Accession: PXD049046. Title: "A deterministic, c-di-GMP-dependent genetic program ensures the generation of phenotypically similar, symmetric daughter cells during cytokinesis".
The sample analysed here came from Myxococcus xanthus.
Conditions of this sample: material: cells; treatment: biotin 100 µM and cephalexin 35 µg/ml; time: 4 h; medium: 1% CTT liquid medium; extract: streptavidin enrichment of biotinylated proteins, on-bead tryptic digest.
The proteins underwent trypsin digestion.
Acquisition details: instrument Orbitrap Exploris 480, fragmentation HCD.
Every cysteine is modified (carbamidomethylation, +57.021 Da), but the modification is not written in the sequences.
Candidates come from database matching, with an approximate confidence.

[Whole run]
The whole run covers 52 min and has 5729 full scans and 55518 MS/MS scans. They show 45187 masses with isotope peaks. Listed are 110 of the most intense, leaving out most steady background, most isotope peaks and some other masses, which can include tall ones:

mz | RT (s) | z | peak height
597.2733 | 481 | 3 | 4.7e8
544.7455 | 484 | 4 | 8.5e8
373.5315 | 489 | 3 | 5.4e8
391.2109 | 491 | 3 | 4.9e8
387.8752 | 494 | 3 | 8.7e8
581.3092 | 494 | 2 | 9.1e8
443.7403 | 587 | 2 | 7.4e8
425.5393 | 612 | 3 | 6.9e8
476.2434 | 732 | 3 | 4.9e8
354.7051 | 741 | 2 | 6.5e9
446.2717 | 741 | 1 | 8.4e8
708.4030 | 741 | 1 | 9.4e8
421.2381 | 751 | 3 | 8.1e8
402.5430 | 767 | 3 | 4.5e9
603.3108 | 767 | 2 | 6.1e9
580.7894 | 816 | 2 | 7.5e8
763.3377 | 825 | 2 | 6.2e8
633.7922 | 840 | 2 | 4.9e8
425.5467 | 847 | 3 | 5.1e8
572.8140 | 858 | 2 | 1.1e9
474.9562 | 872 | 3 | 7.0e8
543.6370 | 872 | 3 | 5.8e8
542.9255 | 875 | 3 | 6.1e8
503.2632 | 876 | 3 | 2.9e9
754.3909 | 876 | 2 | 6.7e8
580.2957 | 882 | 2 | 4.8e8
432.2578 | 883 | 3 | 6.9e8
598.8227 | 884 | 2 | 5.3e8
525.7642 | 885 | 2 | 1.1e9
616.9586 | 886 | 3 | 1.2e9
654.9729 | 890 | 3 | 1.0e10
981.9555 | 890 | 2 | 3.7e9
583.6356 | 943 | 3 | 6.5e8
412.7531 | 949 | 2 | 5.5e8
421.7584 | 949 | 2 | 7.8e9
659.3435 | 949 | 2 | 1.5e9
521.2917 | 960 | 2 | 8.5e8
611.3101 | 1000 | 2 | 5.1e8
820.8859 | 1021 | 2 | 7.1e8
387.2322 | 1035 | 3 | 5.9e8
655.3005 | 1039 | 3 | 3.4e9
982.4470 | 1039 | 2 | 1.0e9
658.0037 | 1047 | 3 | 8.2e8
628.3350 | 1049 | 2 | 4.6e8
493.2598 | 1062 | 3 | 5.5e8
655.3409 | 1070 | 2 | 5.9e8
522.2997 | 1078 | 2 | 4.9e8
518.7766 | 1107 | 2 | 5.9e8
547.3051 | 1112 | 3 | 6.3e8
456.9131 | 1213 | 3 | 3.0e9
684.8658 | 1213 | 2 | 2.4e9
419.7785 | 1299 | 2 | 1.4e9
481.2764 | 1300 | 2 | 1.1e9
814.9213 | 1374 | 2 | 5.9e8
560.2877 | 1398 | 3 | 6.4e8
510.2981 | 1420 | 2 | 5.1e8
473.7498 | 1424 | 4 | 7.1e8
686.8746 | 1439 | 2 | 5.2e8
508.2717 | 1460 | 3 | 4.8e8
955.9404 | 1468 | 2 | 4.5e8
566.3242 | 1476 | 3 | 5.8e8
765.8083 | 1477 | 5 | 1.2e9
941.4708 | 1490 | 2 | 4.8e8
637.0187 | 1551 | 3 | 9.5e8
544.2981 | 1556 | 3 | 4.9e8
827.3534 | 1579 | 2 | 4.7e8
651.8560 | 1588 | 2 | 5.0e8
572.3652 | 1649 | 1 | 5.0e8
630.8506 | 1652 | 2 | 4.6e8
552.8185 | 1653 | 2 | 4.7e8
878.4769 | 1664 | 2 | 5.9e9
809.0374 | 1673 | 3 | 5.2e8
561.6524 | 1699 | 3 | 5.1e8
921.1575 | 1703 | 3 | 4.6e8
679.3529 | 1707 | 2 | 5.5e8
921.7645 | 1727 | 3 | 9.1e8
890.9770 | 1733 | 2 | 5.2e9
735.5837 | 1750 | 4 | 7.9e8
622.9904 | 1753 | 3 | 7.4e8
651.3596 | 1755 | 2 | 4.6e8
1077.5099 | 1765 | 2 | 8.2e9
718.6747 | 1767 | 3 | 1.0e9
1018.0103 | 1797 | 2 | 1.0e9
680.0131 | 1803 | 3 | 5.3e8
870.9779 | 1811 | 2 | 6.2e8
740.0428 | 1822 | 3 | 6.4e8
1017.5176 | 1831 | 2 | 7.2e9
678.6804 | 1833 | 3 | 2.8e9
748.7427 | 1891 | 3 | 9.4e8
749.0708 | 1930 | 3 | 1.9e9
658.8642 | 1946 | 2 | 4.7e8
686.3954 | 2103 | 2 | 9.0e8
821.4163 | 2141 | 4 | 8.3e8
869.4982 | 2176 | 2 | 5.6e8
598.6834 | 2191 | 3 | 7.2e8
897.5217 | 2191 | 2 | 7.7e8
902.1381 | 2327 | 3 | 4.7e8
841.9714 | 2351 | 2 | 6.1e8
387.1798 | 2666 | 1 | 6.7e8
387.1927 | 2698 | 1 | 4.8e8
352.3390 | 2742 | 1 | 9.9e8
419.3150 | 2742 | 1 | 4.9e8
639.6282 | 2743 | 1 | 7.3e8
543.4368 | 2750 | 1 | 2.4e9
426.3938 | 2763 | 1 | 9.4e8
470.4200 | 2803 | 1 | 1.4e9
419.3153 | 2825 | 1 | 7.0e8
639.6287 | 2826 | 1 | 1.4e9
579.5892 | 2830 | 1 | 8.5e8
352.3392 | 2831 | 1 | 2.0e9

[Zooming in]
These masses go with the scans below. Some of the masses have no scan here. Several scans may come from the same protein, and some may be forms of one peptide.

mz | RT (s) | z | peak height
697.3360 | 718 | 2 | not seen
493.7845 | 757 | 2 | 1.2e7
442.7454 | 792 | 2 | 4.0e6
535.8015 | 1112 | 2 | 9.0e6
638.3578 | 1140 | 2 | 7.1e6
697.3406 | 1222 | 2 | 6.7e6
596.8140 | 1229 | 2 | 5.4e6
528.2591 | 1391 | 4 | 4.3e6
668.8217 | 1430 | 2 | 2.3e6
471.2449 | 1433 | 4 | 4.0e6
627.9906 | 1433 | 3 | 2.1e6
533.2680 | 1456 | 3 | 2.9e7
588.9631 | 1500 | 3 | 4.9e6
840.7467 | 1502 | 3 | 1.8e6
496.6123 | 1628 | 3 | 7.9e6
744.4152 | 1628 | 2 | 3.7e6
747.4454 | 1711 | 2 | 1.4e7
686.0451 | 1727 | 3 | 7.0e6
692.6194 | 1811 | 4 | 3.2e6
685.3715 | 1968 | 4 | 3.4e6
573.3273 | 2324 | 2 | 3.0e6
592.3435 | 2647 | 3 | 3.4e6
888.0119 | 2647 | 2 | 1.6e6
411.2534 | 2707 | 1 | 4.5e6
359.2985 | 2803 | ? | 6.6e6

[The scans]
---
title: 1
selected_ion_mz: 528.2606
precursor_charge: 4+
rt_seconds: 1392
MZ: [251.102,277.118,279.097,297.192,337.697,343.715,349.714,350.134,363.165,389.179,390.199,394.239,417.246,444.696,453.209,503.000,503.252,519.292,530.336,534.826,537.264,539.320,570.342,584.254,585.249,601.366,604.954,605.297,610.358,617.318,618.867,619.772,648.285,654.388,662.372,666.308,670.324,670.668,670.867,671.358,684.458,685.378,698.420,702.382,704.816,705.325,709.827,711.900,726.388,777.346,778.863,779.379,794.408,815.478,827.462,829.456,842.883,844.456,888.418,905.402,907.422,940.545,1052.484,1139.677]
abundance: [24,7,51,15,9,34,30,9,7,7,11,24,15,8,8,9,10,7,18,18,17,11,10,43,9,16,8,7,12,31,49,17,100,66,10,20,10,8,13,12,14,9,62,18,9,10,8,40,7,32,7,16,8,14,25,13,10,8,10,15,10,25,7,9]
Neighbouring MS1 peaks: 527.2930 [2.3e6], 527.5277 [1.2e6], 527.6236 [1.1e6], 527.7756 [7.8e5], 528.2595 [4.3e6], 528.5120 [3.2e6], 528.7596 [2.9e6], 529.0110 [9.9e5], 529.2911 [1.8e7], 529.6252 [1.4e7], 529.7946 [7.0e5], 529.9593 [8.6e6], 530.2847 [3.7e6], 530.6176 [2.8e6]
Peak assignments: 389.18 -> y6++, 390.20 -> internal-EFL, 444.70 -> y7-NH3++, 453.21 -> y7++, 503.00 -> y17++++, 503.25 -> y17++++ M+1, 584.25 -> y9++, 604.95 -> y15+++, 617.32 -> y5, 619.77 -> y10++, 648.29 -> y11++, 670.32 -> y17+++, 702.38 -> b6, 704.82 -> y12++, 777.35 -> y6, 842.88 -> y14++, 905.40 -> y7, 1052.48 -> y8
Putative IDs:
* TPVKEFLGADFQCPRCGK (prob. 99%)
From: Isoleucine--tRNA ligase (ileS, Q1DFE1)

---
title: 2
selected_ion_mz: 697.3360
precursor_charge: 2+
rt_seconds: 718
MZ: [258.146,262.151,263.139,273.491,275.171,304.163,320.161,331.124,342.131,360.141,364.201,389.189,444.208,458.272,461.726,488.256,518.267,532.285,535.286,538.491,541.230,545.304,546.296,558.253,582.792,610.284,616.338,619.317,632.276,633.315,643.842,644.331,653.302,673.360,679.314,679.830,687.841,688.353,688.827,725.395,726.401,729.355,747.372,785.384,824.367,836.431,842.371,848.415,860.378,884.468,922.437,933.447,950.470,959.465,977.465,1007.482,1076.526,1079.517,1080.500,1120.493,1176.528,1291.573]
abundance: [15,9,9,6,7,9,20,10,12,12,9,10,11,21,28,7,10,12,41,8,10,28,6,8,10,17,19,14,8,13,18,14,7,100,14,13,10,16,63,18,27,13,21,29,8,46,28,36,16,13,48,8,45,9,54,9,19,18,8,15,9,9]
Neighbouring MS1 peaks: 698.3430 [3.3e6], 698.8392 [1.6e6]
Peak assignments: 262.15 -> y2, 331.12 -> internal-SNE, 444.21 -> b4, 458.27 -> y4, 541.23 -> b5-NH3, 545.30 -> y5, 558.25 -> b5, 616.34 -> y6, 632.28 -> y12-NH3++, 673.36 -> y7, 688.83 -> precursor-NH3++, 836.43 -> y8, 933.45 -> y9-NH3, 950.47 -> y9, 1079.52 -> y10, 1176.53 -> y11-NH3
Putative IDs:
* LSNENYGASPVSR (prob. 99%)
From: SsnA protein (BHS09_31725, A0AAE6G595)
Likely also present: ETEIHSYPYQK/2 at m/z 697.83, with 275.17 -> y2, 360.14 -> b3, 535.29 -> y4, 610.28 -> b5, 785.38 -> y6, 860.38 -> b7, 922.44 -> y7, 1120.49 -> b9

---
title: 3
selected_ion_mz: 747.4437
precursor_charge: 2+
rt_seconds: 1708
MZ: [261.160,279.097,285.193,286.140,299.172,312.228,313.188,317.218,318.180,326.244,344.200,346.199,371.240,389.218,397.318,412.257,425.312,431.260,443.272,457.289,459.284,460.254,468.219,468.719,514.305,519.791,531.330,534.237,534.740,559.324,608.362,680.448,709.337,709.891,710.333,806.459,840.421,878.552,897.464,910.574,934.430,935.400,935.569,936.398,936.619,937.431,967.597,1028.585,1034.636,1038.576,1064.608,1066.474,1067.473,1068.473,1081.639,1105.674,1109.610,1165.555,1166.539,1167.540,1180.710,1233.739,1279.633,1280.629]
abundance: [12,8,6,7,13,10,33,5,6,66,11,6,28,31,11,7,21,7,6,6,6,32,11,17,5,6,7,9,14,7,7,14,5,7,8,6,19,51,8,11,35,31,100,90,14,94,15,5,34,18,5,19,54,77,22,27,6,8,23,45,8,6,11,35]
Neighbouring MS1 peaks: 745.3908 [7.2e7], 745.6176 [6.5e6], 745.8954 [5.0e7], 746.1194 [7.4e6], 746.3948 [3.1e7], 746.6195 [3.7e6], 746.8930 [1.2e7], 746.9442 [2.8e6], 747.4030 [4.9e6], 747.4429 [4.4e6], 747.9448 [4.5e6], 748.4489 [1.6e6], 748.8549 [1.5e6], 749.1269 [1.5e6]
Peak assignments: 261.16 -> b2, 299.17 -> internal-QAV, 313.19 -> internal-LQA, 371.24 -> y3, 389.22 -> b3, 412.26 -> internal-LQAV, 431.26 -> y8-NH3++, 459.28 -> y9-H2O++, 460.25 -> b4, 531.33 -> a5, 559.32 -> b5, 608.36 -> y12-H2O++, 680.45 -> y6, 878.55 -> y8, 935.57 -> y9, 1034.64 -> y10, 1105.67 -> y11, 1233.74 -> y12
Putative IDs:
* FLQAVGPTPLVPVR (prob. 99%)
From: Cysteine synthase (BHS09_05115, A0AAE6KQT9)

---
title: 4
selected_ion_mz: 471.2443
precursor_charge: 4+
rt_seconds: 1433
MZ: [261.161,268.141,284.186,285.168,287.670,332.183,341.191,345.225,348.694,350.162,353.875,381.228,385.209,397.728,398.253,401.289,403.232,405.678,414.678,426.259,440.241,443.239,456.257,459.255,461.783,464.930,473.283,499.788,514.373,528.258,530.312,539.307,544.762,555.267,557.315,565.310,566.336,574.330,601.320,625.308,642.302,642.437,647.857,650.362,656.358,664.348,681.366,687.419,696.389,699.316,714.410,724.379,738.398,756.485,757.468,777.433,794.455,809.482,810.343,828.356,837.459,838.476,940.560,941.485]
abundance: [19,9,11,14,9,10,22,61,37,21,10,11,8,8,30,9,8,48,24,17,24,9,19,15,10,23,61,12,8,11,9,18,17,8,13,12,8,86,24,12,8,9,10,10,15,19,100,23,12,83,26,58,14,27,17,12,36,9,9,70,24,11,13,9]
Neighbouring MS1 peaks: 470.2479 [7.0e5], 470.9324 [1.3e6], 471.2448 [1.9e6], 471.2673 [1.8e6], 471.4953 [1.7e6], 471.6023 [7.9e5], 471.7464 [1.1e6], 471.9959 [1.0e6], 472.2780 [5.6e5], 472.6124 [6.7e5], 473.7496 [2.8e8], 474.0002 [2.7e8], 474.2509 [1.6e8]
Peak assignments: 261.16 -> internal-LF, 268.14 -> b2-NH3, 285.17 -> b2, 332.18 -> b6-H2O++, 341.19 -> b6++, 350.16 -> y6++, 381.23 -> b3-NH3, 397.73 -> b7++, 398.25 -> b3, 405.68 -> y7-H2O++, 414.68 -> y7++, 440.24 -> y3, 544.76 -> y9++, 555.27 -> y4, 566.34 -> b5, 642.30 -> y5, 664.35 -> b12++, 681.37 -> b6, 699.32 -> y6, 777.43 -> b7-NH3, 794.46 -> b7, 810.34 -> y7-H2O, 828.36 -> y7, 941.49 -> precursor++
Putative IDs:
* QRIPADLFLEGSDQHR (prob. 99%)
From: Isoleucine--tRNA ligase (ileS, Q1DFE1)
Likely also present: VSFHGPVLTQLGR/3 at m/z 470.93, with 345.23 -> y3, 473.28 -> y4, 528.26 -> b5, 574.33 -> y5, 625.31 -> b6, 687.42 -> y6, 724.38 -> b7, 837.46 -> b8, 940.56 -> y9

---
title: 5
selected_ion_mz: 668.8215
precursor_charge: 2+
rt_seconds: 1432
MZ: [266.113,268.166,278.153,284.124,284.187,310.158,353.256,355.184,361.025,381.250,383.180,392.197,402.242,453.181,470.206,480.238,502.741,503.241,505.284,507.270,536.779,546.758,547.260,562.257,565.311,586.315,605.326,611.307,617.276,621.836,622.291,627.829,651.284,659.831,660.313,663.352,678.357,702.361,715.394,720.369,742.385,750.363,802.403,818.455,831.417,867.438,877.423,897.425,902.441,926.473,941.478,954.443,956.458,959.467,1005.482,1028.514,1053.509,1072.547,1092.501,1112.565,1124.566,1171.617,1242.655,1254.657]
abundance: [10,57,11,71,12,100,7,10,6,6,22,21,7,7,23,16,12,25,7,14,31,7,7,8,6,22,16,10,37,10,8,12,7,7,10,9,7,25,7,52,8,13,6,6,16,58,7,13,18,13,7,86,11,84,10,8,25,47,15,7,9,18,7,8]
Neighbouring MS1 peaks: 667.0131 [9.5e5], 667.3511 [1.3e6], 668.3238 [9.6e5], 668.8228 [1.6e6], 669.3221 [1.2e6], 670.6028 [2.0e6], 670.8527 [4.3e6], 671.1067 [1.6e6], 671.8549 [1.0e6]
Peak assignments: 278.15 -> y2, 392.20 -> y3, 453.18 -> b2-NH3, 470.21 -> b2, 505.28 -> y4, 611.31 -> y9++, 617.28 -> b3, 660.31 -> precursor-NH3++, 663.35 -> y6, 702.36 -> y7-H2O, 720.37 -> y7, 867.44 -> y8
Putative IDs:
* DK[Biotin]FGGTINMK (prob. 90%)
From: Uncharacterized protein (MXAN_5512, Q1D118)

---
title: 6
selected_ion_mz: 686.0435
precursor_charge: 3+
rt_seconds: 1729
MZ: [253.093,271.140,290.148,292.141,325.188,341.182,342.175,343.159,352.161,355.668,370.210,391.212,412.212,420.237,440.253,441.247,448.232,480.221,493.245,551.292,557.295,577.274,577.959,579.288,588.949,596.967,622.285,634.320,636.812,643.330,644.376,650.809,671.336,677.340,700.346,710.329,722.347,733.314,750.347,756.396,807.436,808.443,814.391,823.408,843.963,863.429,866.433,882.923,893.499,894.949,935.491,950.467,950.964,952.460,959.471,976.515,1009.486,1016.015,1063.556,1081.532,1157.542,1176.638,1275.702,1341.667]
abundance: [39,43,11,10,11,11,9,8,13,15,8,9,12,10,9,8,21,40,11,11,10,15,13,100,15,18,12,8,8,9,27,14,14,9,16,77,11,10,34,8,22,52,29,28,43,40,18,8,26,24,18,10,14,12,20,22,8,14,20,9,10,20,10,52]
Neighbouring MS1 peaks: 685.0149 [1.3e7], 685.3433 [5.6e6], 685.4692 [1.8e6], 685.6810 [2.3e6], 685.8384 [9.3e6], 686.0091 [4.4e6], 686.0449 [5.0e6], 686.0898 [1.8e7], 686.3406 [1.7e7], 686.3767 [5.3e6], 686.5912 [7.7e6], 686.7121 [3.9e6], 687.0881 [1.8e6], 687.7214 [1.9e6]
Peak assignments: 271.14 -> b3, 341.18 -> internal-PDK, 370.21 -> b4, 391.21 -> b8++, 440.25 -> internal-PDKV, 441.25 -> b5, 644.38 -> y6, 807.44 -> y7, 808.44 -> y14++, 843.96 -> y15++, 893.50 -> y16++, 935.49 -> y8, 1063.56 -> y9, 1176.64 -> y10, 1275.70 -> y11
Putative IDs:
* GNVVAPDKVIQQYGAEVLR (prob. 99%)
From: Isoleucine--tRNA ligase (ileS, Q1DFE1)
Likely also present: HDVQVMIEGPGHVPMHLIQENMTK/4 at m/z 685.84, with 253.09 -> b2, 352.16 -> b3, 480.22 -> b4, 493.25 -> y4, 579.29 -> b5, 622.29 -> y5, 710.33 -> b6, 750.35 -> y6, 823.41 -> b7, 863.43 -> y7, 952.46 -> b8, 976.52 -> y8, 1341.67 -> y11

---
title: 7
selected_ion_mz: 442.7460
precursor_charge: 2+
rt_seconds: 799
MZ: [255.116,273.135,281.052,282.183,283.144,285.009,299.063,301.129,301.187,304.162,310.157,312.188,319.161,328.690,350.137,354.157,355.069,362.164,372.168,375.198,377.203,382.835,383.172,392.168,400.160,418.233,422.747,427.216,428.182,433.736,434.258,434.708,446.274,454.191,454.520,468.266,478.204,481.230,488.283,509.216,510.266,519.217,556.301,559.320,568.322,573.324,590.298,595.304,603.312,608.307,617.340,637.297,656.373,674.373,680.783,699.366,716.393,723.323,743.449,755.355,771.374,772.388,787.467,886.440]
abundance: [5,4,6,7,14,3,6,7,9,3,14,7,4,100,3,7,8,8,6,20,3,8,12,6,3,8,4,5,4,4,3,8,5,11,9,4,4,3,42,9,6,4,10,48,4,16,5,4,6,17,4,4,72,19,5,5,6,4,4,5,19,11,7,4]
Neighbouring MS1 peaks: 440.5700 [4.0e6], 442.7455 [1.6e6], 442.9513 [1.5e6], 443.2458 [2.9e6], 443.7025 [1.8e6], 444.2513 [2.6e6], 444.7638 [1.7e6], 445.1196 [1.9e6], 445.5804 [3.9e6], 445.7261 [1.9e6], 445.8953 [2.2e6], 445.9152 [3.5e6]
Peak assignments: 282.18 -> internal-PAL, 304.16 -> y2, 328.69 -> y6++, 375.20 -> y3, 433.74 -> precursor-H2O++, 488.28 -> y4, 559.32 -> y5, 656.37 -> y6
Putative IDs:
* LDPALAER (prob. 90%)
From: Isoleucine--tRNA ligase (ileS, Q1DFE1)

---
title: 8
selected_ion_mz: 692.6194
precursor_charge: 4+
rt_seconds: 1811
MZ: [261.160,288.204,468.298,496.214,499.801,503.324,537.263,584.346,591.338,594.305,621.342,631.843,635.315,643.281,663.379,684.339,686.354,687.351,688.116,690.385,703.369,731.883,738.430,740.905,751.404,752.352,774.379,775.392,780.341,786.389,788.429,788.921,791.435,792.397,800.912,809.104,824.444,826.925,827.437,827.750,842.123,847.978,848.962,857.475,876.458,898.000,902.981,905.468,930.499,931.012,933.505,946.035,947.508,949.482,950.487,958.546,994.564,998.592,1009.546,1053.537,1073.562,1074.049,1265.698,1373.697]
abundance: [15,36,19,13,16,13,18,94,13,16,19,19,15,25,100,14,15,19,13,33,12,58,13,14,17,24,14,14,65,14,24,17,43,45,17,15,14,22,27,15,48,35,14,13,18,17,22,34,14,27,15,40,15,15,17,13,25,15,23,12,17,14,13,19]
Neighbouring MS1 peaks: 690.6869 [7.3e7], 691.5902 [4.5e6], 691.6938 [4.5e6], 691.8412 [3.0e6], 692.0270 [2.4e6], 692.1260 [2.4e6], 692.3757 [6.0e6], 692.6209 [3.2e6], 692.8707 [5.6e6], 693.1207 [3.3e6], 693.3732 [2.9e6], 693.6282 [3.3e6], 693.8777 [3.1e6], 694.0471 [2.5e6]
Peak assignments: 288.20 -> y2, 496.21 -> b5, 537.26 -> b10++, 584.35 -> y10++, 635.32 -> b12-H2O++, 643.28 -> b6, 663.38 -> y18+++, 688.12 -> precursor-H2O++++, 690.39 -> y12++, 740.91 -> y13++, 752.35 -> a7, 780.34 -> b7, 791.44 -> y14++, 847.98 -> y15++, 946.04 -> y17++, 994.56 -> y18++, 1265.70 -> y11-NH3
Putative IDs:
* SAEHAFHPPVITTPDGRPLDVIEIR (prob. 90%)
From: dihydroneopterin aldolase (MXAN_6878, Q1CX80)

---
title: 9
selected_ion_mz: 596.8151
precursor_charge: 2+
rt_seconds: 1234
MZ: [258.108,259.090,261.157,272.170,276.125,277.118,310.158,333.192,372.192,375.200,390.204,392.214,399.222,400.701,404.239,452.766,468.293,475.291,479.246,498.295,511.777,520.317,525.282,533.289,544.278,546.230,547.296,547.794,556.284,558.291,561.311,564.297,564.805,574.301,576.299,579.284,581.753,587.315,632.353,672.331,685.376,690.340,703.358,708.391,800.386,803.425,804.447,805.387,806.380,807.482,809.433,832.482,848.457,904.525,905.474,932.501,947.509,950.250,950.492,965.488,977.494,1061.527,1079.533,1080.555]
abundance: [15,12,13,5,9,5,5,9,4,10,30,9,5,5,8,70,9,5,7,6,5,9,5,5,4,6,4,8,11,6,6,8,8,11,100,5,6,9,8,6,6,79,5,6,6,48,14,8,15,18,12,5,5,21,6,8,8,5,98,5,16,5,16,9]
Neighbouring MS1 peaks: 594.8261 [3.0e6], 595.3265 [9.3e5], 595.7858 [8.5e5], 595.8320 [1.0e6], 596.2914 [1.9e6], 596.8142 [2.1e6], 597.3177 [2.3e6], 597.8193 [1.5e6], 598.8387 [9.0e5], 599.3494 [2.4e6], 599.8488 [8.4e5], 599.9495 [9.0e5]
Peak assignments: 277.12 -> internal-EF, 372.19 -> b3-H2O, 375.20 -> internal-FLN, 390.20 -> b3, 392.21 -> y4, 479.25 -> y5, 558.29 -> y6-H2O, 576.30 -> y6, 672.33 -> y7-H2O, 690.34 -> y7, 803.43 -> y8, 950.49 -> y9, 1061.53 -> y10-H2O, 1079.53 -> y10
Putative IDs:
* LEFLNPSGSTK (prob. 99%)
From: Cysteine synthase (BHS09_05115, A0AAE6KQT9)

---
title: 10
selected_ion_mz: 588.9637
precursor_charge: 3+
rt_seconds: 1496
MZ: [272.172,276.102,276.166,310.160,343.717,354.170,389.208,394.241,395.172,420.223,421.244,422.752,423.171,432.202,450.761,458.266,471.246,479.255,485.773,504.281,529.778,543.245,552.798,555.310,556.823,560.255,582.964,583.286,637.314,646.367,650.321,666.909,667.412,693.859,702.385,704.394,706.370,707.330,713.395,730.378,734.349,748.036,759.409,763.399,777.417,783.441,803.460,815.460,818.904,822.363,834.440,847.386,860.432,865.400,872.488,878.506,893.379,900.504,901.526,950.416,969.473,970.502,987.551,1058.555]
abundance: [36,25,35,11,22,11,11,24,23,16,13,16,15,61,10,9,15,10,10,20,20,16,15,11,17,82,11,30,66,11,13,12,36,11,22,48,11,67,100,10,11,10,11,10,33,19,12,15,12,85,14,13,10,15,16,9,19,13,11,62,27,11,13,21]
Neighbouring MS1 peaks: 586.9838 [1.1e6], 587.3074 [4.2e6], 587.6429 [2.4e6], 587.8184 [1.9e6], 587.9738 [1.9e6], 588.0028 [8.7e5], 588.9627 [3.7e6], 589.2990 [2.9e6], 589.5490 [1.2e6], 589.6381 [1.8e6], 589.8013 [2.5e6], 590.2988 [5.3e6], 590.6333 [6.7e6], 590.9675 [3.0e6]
Against scan 1, the neutral mass is about 345.14 Da lighter. The peaks in common include scan 1's b6. Shifted by that mass: scan 1's y5 to 272.17 (y2 here), y6 to 432.20 (y3 here), y7 to 560.26 (y4 here), y8 to 707.33 (y5 here).
Peak assignments: 272.17 -> y2, 354.17 -> y5++, 432.20 -> y3, 504.28 -> internal-VKEF, 529.78 -> b10++, 543.25 -> y4-NH3, 555.31 -> b5, 560.26 -> y4, 582.96 -> precursor-H2O+++, 583.29 -> precursor-NH3+++, 702.39 -> b6, 707.33 -> y5, 734.35 -> y12++, 815.46 -> b7, 822.36 -> y6, 872.49 -> b8, 893.38 -> y7, 950.42 -> y8, 1058.56 -> b10
Putative IDs:
* TPVKEFLGADFQCPR (prob. 99%)
From: Isoleucine--tRNA ligase (ileS, Q1DFE1)

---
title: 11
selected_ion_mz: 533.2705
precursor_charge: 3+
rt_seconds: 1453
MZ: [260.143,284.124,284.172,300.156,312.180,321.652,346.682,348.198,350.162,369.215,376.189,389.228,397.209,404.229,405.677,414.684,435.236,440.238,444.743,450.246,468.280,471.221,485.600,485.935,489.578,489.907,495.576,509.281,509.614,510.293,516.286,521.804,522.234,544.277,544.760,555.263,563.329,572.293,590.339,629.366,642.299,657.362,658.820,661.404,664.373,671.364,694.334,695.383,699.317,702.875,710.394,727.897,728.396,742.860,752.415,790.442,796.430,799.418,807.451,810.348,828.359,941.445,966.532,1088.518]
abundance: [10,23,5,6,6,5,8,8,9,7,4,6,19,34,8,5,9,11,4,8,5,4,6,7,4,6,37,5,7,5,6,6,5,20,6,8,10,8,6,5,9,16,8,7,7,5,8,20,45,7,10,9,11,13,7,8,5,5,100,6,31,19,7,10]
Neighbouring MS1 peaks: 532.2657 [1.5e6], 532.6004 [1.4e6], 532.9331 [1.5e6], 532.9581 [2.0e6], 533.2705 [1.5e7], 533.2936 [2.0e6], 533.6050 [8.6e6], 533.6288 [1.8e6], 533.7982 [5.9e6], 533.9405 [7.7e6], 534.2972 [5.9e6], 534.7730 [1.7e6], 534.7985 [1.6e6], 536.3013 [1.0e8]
Compared with scan 4, the neutral mass is about 284.16 Da lighter. The peaks in common include that scan's y3, y4, y5, y6, y6++, y7, y7++ and y9++. Shifted by that mass: that scan's b6 to 397.21 (b4 here), b7 to 510.29 (b5 here).
Peak assignments: 284.12 -> internal-PAD, 300.16 -> internal-ADL, 312.18 -> y2, 321.65 -> y5++, 350.16 -> y6++, 369.22 -> a4, 397.21 -> b4, 405.68 -> y7-H2O++, 414.68 -> y7++, 440.24 -> y3, 471.22 -> y8++, 495.58 -> y13+++, 510.29 -> b5, 544.28 -> internal-PADLF, 544.76 -> y9++, 555.26 -> y4, 629.37 -> a6, 642.30 -> y5, 657.36 -> b6, 658.82 -> y11++, 694.33 -> y12++, 699.32 -> y6, 742.86 -> y13++, 810.35 -> y7-H2O, 828.36 -> y7, 941.45 -> y8, 1088.52 -> y9
Putative IDs:
* IPADLFLEGSDQHR (prob. 99%)
From: Isoleucine--tRNA ligase (ileS, Q1DFE1)
Likely also present: DLFSTAYQVHPYR/3 at m/z 532.93, with 376.19 -> b3, 435.24 -> y3, 572.29 -> y4, 671.36 -> y5, 799.42 -> y6

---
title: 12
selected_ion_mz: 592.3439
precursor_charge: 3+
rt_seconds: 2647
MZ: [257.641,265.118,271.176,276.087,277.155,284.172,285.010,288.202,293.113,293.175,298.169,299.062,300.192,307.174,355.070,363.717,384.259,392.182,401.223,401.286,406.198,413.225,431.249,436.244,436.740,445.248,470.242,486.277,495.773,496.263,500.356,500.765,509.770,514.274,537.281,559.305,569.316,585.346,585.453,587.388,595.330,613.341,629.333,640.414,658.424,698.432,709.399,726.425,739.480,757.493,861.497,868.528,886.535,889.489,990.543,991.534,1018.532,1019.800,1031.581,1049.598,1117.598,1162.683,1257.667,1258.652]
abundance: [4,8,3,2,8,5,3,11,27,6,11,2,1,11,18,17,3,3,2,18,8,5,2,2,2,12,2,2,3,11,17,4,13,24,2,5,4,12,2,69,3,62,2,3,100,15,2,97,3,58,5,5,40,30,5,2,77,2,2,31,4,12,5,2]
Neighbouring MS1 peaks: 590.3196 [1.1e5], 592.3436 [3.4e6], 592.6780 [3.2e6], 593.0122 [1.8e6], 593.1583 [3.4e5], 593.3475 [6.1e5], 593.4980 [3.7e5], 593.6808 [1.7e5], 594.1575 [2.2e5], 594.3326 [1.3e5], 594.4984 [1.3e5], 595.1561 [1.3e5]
Peak assignments: 257.64 -> b5++, 265.12 -> internal-YE-CO, 271.18 -> y2-NH3, 277.16 -> internal-LY, 288.20 -> y2, 293.11 -> internal-YE, 298.17 -> b6-H2O++, 300.19 -> internal-SVL, 307.17 -> b6++, 363.72 -> b7++, 384.26 -> y3-NH3, 392.18 -> internal-YEV, 401.29 -> y3, 406.20 -> internal-LYE, 413.23 -> b4, 436.24 -> b8-H2O++, 436.74 -> b8-NH3++, 445.25 -> b8++, 486.28 -> a5, 496.26 -> b5-H2O, 500.36 -> y4, 500.77 -> b9-H2O++, 509.77 -> b9++, 514.27 -> b5, 559.31 -> b10++, 585.35 -> a6, 587.39 -> y5, 595.33 -> b6-H2O, 613.34 -> b6, 629.33 -> b12-H2O++, 640.41 -> y6-H2O, 658.42 -> y6, 698.43 -> a7, 709.40 -> b7-NH3, 726.43 -> b7, 739.48 -> y7-H2O, 757.49 -> y7, 861.50 -> a8, 868.53 -> y8-H2O, 886.54 -> y8, 889.49 -> b8, 990.54 -> a9, 1018.53 -> b9, 1031.58 -> y9-H2O, 1049.60 -> y9, 1117.60 -> b10, 1162.68 -> y10, 1257.67 -> b12-H2O, 1258.65 -> b12-NH3
Putative IDs:
* RGAQTVLYEVASVLLR (prob. 99%)
From: Isoleucine--tRNA ligase (ileS, Q1DFE1)

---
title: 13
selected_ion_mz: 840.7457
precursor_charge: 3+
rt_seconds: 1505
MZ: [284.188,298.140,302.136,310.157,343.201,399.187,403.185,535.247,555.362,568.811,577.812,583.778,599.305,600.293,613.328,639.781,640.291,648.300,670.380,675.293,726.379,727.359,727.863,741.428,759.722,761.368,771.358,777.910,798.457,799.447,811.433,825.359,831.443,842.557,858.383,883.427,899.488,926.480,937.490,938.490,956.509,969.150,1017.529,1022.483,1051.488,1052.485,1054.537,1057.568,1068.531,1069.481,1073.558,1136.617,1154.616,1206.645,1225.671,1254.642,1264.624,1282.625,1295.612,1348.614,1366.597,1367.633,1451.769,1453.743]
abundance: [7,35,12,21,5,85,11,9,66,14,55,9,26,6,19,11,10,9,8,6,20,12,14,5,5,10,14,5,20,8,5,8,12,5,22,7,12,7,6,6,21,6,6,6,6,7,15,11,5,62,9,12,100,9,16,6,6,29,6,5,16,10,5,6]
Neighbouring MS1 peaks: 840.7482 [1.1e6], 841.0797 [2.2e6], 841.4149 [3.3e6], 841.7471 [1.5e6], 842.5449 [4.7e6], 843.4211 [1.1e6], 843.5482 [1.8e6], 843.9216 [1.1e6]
Peak assignments: 298.14 -> internal-PEA, 399.19 -> internal-EAPT, 535.25 -> b8++, 555.36 -> y5, 568.81 -> y12-H2O++, 577.81 -> y12++, 583.78 -> b9++, 599.31 -> b3, 613.33 -> y13++, 639.78 -> b10-NH3++, 648.30 -> b10++, 670.38 -> y6, 675.29 -> b11-NH3++, 726.38 -> y15++, 741.43 -> y7, 771.36 -> b5, 798.46 -> y8, 858.38 -> b6, 899.49 -> y9, 938.49 -> y10-H2O, 956.51 -> y10, 1051.49 -> b8-H2O, 1052.49 -> b8-H2O M+1, 1057.57 -> y11, 1069.48 -> b8, 1136.62 -> y12-H2O, 1154.62 -> y12, 1225.67 -> y13, 1348.61 -> b11-H2O, 1366.60 -> b11, 1451.77 -> y15
Putative IDs:
* MIK[Biotin]GDSPNPEAPTGTGADPLIGR (prob. 65%)
From: non-specific serine/threonine protein kinase (HNV28_33055, A0A7Y4IPK6), if the peptide is right

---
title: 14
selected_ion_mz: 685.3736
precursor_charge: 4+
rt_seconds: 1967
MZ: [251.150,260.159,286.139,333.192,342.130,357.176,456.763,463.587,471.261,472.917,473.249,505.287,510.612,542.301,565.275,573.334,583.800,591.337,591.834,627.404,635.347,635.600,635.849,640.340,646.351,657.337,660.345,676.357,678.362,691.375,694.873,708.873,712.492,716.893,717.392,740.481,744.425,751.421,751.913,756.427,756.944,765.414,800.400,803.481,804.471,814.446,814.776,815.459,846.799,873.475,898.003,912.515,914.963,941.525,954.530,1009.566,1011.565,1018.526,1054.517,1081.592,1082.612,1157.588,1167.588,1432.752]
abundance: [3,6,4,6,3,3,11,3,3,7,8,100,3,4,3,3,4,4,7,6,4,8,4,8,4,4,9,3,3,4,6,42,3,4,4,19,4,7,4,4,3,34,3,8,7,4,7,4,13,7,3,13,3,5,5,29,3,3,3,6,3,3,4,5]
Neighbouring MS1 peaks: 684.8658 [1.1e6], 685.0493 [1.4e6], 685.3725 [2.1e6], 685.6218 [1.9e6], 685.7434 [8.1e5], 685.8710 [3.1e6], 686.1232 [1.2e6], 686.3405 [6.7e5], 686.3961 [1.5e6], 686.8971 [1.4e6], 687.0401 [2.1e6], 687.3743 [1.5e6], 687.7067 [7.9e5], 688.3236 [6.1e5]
Peak assignments: 456.76 -> y8++, 505.29 -> y9++, 573.33 -> y5, 635.35 -> y22++++, 635.60 -> y22++++ M+1, 635.85 -> y22++++ M+2, 744.43 -> y13++, 800.40 -> b14-NH3++, 814.45 -> y21+++, 814.78 -> y21+++ M+1, 815.46 -> y7, 846.80 -> y22+++, 912.52 -> y8, 1009.57 -> y9, 1018.53 -> b18-NH3++
Putative IDs:
* EAPPTFQQVRPDLHIPPEIEAVVR (prob. 90%)
From: non-specific serine/threonine protein kinase (HNV28_33055, A0A7Y4IPK6)

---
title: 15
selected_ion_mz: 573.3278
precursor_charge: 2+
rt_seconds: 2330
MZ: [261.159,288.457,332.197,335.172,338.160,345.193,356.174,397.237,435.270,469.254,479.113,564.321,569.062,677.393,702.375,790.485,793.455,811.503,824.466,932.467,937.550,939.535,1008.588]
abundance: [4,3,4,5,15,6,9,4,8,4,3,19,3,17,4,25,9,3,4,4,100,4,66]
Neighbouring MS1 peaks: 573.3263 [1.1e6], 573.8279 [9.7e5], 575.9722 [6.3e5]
Peak assignments: 261.16 -> internal-FL, 332.20 -> internal-AFL, 338.16 -> b3-H2O, 356.17 -> b3, 435.27 -> y3, 469.25 -> b4, 564.32 -> y4, 677.39 -> y5, 790.49 -> y6, 824.47 -> b7, 937.55 -> y7, 1008.59 -> y8
Putative IDs:
* HAFLLELFR (prob. 99%)
From: Uncharacterized protein (MXAN_5512, Q1D118)

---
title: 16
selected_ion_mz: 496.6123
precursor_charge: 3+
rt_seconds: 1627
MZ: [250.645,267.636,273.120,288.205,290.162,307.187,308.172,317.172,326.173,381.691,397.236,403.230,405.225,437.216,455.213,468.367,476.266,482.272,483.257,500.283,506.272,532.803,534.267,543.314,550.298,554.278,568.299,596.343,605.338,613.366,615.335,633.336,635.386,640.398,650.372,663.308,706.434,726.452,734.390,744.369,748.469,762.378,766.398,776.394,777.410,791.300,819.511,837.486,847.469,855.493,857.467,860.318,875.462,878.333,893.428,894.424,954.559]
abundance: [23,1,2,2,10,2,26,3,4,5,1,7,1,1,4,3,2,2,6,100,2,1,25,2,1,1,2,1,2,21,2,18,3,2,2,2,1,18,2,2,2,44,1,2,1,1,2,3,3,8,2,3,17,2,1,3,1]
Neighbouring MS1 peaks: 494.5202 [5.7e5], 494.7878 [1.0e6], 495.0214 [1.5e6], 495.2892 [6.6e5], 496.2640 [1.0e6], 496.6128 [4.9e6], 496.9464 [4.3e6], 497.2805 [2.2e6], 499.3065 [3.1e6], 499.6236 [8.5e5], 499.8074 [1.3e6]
Peak assignments: 250.65 -> y4++, 267.64 -> b5++, 273.12 -> y2-NH3, 290.16 -> b3-H2O, 307.19 -> y5++, 308.17 -> b3, 317.17 -> b6++, 326.17 -> internal-VPE, 381.69 -> b7++, 403.23 -> y3, 405.23 -> b4, 455.21 -> internal-PEVE, 482.27 -> y4-H2O, 483.26 -> y4-NH3, 500.28 -> y4, 506.27 -> a5, 534.27 -> b5, 568.30 -> internal-PEVEL, 596.34 -> y5-NH3, 605.34 -> a6, 613.37 -> y5, 633.34 -> b6, 726.45 -> y6, 744.37 -> b7-H2O, 762.38 -> b7, 837.49 -> y7-H2O, 847.47 -> a8, 855.49 -> y7, 875.46 -> b8, 954.56 -> y8
Putative IDs:
* HAVPEVELLPLDR (prob. 99%)
From: Isoleucine--tRNA ligase (ileS, Q1DFE1)

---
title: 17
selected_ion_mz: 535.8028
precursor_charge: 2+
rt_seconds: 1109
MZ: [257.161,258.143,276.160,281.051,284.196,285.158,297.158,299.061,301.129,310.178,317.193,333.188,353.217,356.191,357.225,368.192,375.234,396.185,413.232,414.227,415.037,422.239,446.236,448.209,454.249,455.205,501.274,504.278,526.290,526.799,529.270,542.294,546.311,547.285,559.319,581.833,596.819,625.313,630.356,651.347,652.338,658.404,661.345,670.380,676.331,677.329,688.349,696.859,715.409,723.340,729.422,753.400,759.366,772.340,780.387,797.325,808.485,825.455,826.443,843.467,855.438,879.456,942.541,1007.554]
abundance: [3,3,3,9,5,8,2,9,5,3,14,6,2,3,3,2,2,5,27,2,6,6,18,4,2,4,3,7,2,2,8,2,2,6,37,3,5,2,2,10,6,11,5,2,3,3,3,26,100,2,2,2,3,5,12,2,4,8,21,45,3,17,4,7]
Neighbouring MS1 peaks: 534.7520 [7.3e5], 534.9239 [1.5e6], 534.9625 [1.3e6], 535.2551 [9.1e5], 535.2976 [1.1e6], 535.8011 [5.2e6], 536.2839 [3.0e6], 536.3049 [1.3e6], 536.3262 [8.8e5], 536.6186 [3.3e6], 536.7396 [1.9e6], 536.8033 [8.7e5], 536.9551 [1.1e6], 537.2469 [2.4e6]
Peak assignments: 285.16 -> internal-VQG, 317.19 -> y3, 356.19 -> b4, 396.19 -> b5-NH3, 413.23 -> y8-H2O++, 422.24 -> y8++, 446.24 -> y4, 526.80 -> precursor-H2O++, 542.29 -> y5-NH3, 559.32 -> y5, 715.41 -> y7, 826.44 -> y8-NH3, 843.47 -> y8, 879.46 -> b10-NH3, 942.54 -> y9
Putative IDs:
* GAVQGVLEAAR (prob. 99%)
From: Isoleucine--tRNA ligase (ileS, Q1DFE1)
Likely also present: TLAEGQKVEFEVTR/3 at m/z 536.29, with 375.23 -> y3, 504.28 -> y4, 651.35 -> y5, 780.39 -> y6, 1007.55 -> y8

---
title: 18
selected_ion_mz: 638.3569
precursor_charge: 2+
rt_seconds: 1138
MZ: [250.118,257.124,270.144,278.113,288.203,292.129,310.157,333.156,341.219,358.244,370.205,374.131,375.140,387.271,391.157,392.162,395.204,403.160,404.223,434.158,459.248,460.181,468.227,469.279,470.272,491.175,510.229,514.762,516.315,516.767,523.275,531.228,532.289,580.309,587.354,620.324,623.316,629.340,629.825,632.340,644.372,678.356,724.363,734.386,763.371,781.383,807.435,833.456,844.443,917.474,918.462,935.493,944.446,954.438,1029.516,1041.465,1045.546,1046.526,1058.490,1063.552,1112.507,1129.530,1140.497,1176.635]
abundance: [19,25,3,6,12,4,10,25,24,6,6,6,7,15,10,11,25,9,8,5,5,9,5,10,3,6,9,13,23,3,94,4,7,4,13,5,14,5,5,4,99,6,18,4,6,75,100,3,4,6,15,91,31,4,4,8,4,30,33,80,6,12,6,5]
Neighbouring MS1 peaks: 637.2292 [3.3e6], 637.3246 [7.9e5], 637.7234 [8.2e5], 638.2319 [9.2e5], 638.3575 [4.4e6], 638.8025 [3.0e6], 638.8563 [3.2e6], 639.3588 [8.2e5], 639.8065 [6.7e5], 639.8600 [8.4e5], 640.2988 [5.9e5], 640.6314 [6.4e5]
Against scan 6, this peptide measures about 780.41 Da lighter. The peaks in common include scan 6's y6, y7, y8, y9 and y10.
Peak assignments: 257.12 -> internal-QQ, 288.20 -> y2, 292.13 -> internal-QY, 341.22 -> b3, 387.27 -> y3, 404.22 -> y7++, 459.25 -> y8-H2O++, 469.28 -> b4, 516.32 -> y4, 523.28 -> y9-H2O++, 580.31 -> y10-NH3++, 587.35 -> y5, 632.34 -> b5, 644.37 -> y6, 807.44 -> y7, 917.47 -> y8-H2O, 918.46 -> y8-NH3, 935.49 -> y8, 1045.55 -> y9-H2O, 1046.53 -> y9-NH3, 1063.55 -> y9, 1176.64 -> y10
Putative IDs:
* VIQQYGAEVLR (prob. 99%)
From: Isoleucine--tRNA ligase (ileS, Q1DFE1)

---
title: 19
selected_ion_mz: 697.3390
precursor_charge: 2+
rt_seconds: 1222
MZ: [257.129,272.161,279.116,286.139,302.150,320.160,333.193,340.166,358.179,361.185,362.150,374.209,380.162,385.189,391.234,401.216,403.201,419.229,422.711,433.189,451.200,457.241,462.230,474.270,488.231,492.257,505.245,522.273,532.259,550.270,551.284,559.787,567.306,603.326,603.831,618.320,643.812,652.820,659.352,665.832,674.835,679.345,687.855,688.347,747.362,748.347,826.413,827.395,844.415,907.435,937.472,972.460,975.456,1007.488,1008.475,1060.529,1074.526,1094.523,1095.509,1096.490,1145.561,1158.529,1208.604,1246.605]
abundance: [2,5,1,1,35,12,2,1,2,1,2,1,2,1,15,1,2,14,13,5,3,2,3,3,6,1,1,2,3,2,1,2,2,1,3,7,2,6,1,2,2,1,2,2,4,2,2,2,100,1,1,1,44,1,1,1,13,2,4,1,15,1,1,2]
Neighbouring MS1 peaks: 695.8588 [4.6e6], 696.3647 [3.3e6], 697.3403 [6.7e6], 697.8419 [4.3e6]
Peak assignments: 272.16 -> internal-TAV, 286.14 -> internal-EGV, 302.15 -> b3-H2O, 320.16 -> b3, 361.19 -> y3, 391.23 -> a4, 401.22 -> b4-H2O, 403.20 -> internal-TAVM, 419.23 -> b4, 422.71 -> y8++, 462.23 -> y4, 488.23 -> y9++, 522.27 -> a5, 532.26 -> b5-H2O, 550.27 -> b5, 618.32 -> y6, 747.36 -> y7, 827.40 -> y8-NH3, 844.42 -> y8, 975.46 -> y9, 1074.53 -> y10, 1145.56 -> y11, 1246.61 -> y12
Putative IDs:
* FTAVMPEGVTGER (prob. 99%)
From: Cysteine synthase (BHS09_05115, A0AAE6KQT9)

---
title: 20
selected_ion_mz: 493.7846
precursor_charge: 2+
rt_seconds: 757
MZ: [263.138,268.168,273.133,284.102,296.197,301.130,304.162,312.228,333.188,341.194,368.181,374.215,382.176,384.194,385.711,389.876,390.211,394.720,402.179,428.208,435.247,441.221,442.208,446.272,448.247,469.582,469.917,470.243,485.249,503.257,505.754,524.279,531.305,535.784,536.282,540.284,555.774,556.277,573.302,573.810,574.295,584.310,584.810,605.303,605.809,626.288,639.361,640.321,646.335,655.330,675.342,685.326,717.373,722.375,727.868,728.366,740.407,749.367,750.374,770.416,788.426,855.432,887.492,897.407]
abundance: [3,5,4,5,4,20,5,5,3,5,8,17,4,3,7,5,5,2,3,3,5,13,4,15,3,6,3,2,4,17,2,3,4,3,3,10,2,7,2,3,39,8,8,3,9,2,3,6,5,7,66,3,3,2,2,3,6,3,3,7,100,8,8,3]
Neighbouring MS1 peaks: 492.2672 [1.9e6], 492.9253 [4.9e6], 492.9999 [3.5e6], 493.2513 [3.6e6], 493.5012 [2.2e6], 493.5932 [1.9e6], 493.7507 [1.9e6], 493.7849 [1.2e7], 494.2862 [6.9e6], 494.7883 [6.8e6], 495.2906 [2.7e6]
Peak assignments: 312.23 -> b3, 374.22 -> y4, 385.71 -> y8-H2O++, 394.72 -> y8++, 435.25 -> y9-H2O++, 485.25 -> y5-H2O, 503.26 -> y5, 574.30 -> y6, 675.34 -> y7, 770.42 -> y8-H2O, 788.43 -> y8, 887.49 -> y9
Putative IDs:
* VVLTAEGAAR (prob. 99%)
From: Isoleucine--tRNA ligase (ileS, Q1DFE1)
Likely also present: YHTLGTEPSKDTVVHER/4 at m/z 493.00, with 301.13 -> b2, 304.16 -> y2, 402.18 -> b3, 441.22 -> y3, 639.36 -> y5, 740.41 -> y6, 855.43 -> y7

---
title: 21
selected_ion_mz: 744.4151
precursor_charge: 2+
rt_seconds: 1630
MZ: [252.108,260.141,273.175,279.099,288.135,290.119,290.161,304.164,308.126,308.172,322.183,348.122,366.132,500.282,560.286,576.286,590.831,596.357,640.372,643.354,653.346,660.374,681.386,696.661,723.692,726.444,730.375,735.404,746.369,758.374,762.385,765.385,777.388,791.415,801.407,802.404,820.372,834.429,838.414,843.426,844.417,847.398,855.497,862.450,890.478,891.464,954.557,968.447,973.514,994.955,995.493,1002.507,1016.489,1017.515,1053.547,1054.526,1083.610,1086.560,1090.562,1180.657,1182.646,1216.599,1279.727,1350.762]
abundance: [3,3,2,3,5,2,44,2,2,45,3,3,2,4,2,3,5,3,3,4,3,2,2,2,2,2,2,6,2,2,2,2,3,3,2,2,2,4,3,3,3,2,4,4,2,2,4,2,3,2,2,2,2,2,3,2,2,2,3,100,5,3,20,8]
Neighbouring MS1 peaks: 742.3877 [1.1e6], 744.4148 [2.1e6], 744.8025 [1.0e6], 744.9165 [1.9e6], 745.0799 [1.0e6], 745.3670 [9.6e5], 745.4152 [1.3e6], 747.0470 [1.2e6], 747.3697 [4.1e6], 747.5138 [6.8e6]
The same neutral mass as scan 16, in a different charge state and at about the same time. The peaks in common include scan 16's b3, b7, y4, y6, y7 and y8.
Peak assignments: 290.16 -> b3-H2O, 308.17 -> b3, 500.28 -> y4, 590.83 -> y10++, 640.37 -> y11++, 681.39 -> internal-PEVELL, 726.44 -> y6, 735.40 -> precursor-H2O++, 762.39 -> b7, 855.50 -> y7, 954.56 -> y8, 1083.61 -> y9, 1180.66 -> y10, 1279.73 -> y11, 1350.76 -> y12
Putative IDs:
* HAVPEVELLPLDR (prob. 99%)
From: Isoleucine--tRNA ligase (ileS, Q1DFE1)

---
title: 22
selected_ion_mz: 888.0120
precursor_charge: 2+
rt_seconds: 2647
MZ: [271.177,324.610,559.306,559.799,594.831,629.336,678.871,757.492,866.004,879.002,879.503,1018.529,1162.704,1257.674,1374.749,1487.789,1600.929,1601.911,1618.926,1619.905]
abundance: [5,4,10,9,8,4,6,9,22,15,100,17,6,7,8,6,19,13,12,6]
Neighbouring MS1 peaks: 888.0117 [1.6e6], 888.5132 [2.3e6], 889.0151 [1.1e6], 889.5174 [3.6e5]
Same neutral mass as scan 12, at another charge and at about the same time. The peaks in common include scan 12's b9, b10++, y7 and y10.
Peak assignments: 271.18 -> y2-NH3, 559.31 -> b10++, 594.83 -> b11++, 629.34 -> b12-H2O++, 678.87 -> b13-H2O++, 757.49 -> y7, 879.00 -> precursor-H2O++, 879.50 -> precursor-NH3++, 1018.53 -> b9, 1162.70 -> y10, 1257.67 -> b12-H2O, 1374.75 -> b13, 1600.93 -> b15, 1601.91 -> y15-NH3, 1618.93 -> y15
Putative IDs:
* RGAQTVLYEVASVLLR (prob. 90%)
From: Isoleucine--tRNA ligase (ileS, Q1DFE1)

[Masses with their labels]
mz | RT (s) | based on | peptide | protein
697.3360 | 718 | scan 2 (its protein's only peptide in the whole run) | LSNENYGASPVSR | SsnA protein (A0AAE6G595) (rests on one peptide)
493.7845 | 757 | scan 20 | VVLTAEGAAR | ileS
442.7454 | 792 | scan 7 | LDPALAER | ileS
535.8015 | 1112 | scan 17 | GAVQGVLEAAR | ileS
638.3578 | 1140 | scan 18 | VIQQYGAEVLR | ileS
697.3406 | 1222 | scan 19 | FTAVMPEGVTGER | Cysteine synthase (A0AAE6KQT9)
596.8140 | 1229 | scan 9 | LEFLNPSGSTK | Cysteine synthase (A0AAE6KQT9)
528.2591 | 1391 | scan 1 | TPVKEFLGADFQCPRCGK | ileS
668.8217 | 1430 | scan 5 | DK[Biotin]FGGTINMK | Uncharacterized protein (Q1D118)
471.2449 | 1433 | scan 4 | QRIPADLFLEGSDQHR | ileS
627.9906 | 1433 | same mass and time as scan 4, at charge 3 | QRIPADLFLEGSDQHR | ileS
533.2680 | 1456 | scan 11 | IPADLFLEGSDQHR | ileS
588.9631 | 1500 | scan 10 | TPVKEFLGADFQCPR | ileS
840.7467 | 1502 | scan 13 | MIK[Biotin]GDSPNPEAPTGTGADPLIGR (uncertain) | non-specific serine/threonine protein kinase (A0A7Y4IPK6), if the peptide is right
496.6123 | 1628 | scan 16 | HAVPEVELLPLDR | ileS
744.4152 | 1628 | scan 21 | HAVPEVELLPLDR | ileS
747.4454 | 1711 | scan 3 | FLQAVGPTPLVPVR | Cysteine synthase (A0AAE6KQT9)
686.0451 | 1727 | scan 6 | GNVVAPDKVIQQYGAEVLR | ileS
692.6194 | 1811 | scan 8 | SAEHAFHPPVITTPDGRPLDVIEIR | dihydroneopterin aldolase (Q1CX80)
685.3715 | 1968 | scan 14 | EAPPTFQQVRPDLHIPPEIEAVVR | non-specific serine/threonine protein kinase (A0A7Y4IPK6)
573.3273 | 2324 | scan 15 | HAFLLELFR | Uncharacterized protein (Q1D118)
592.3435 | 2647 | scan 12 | RGAQTVLYEVASVLLR | ileS
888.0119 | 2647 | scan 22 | RGAQTVLYEVASVLLR | ileS
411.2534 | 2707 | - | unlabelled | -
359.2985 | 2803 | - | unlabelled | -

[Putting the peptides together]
- Scans 1, 4, 6, 7, 10, 11, 12, 16, 17, 18, 20, 21 and 22: 11 peptides of Isoleucine--tRNA ligase (ileS, Q1DFE1). These scans cover residues 545-562, 590-605, 646-664, 712-724, 784-799, 836-843, 852-862 and 875-884 of its 966 residues.
- Scans 3, 9 and 19: 3 peptides of Cysteine synthase (BHS09_05115, A0AAE6KQT9). These scans cover residues 14-27, 39-49 and 95-107 of its 321 residues.
- Scans 5 and 15: 2 peptides of Uncharacterized protein (MXAN_5512, Q1D118). These scans cover residues 38-46 and 62-71 of its 196 residues.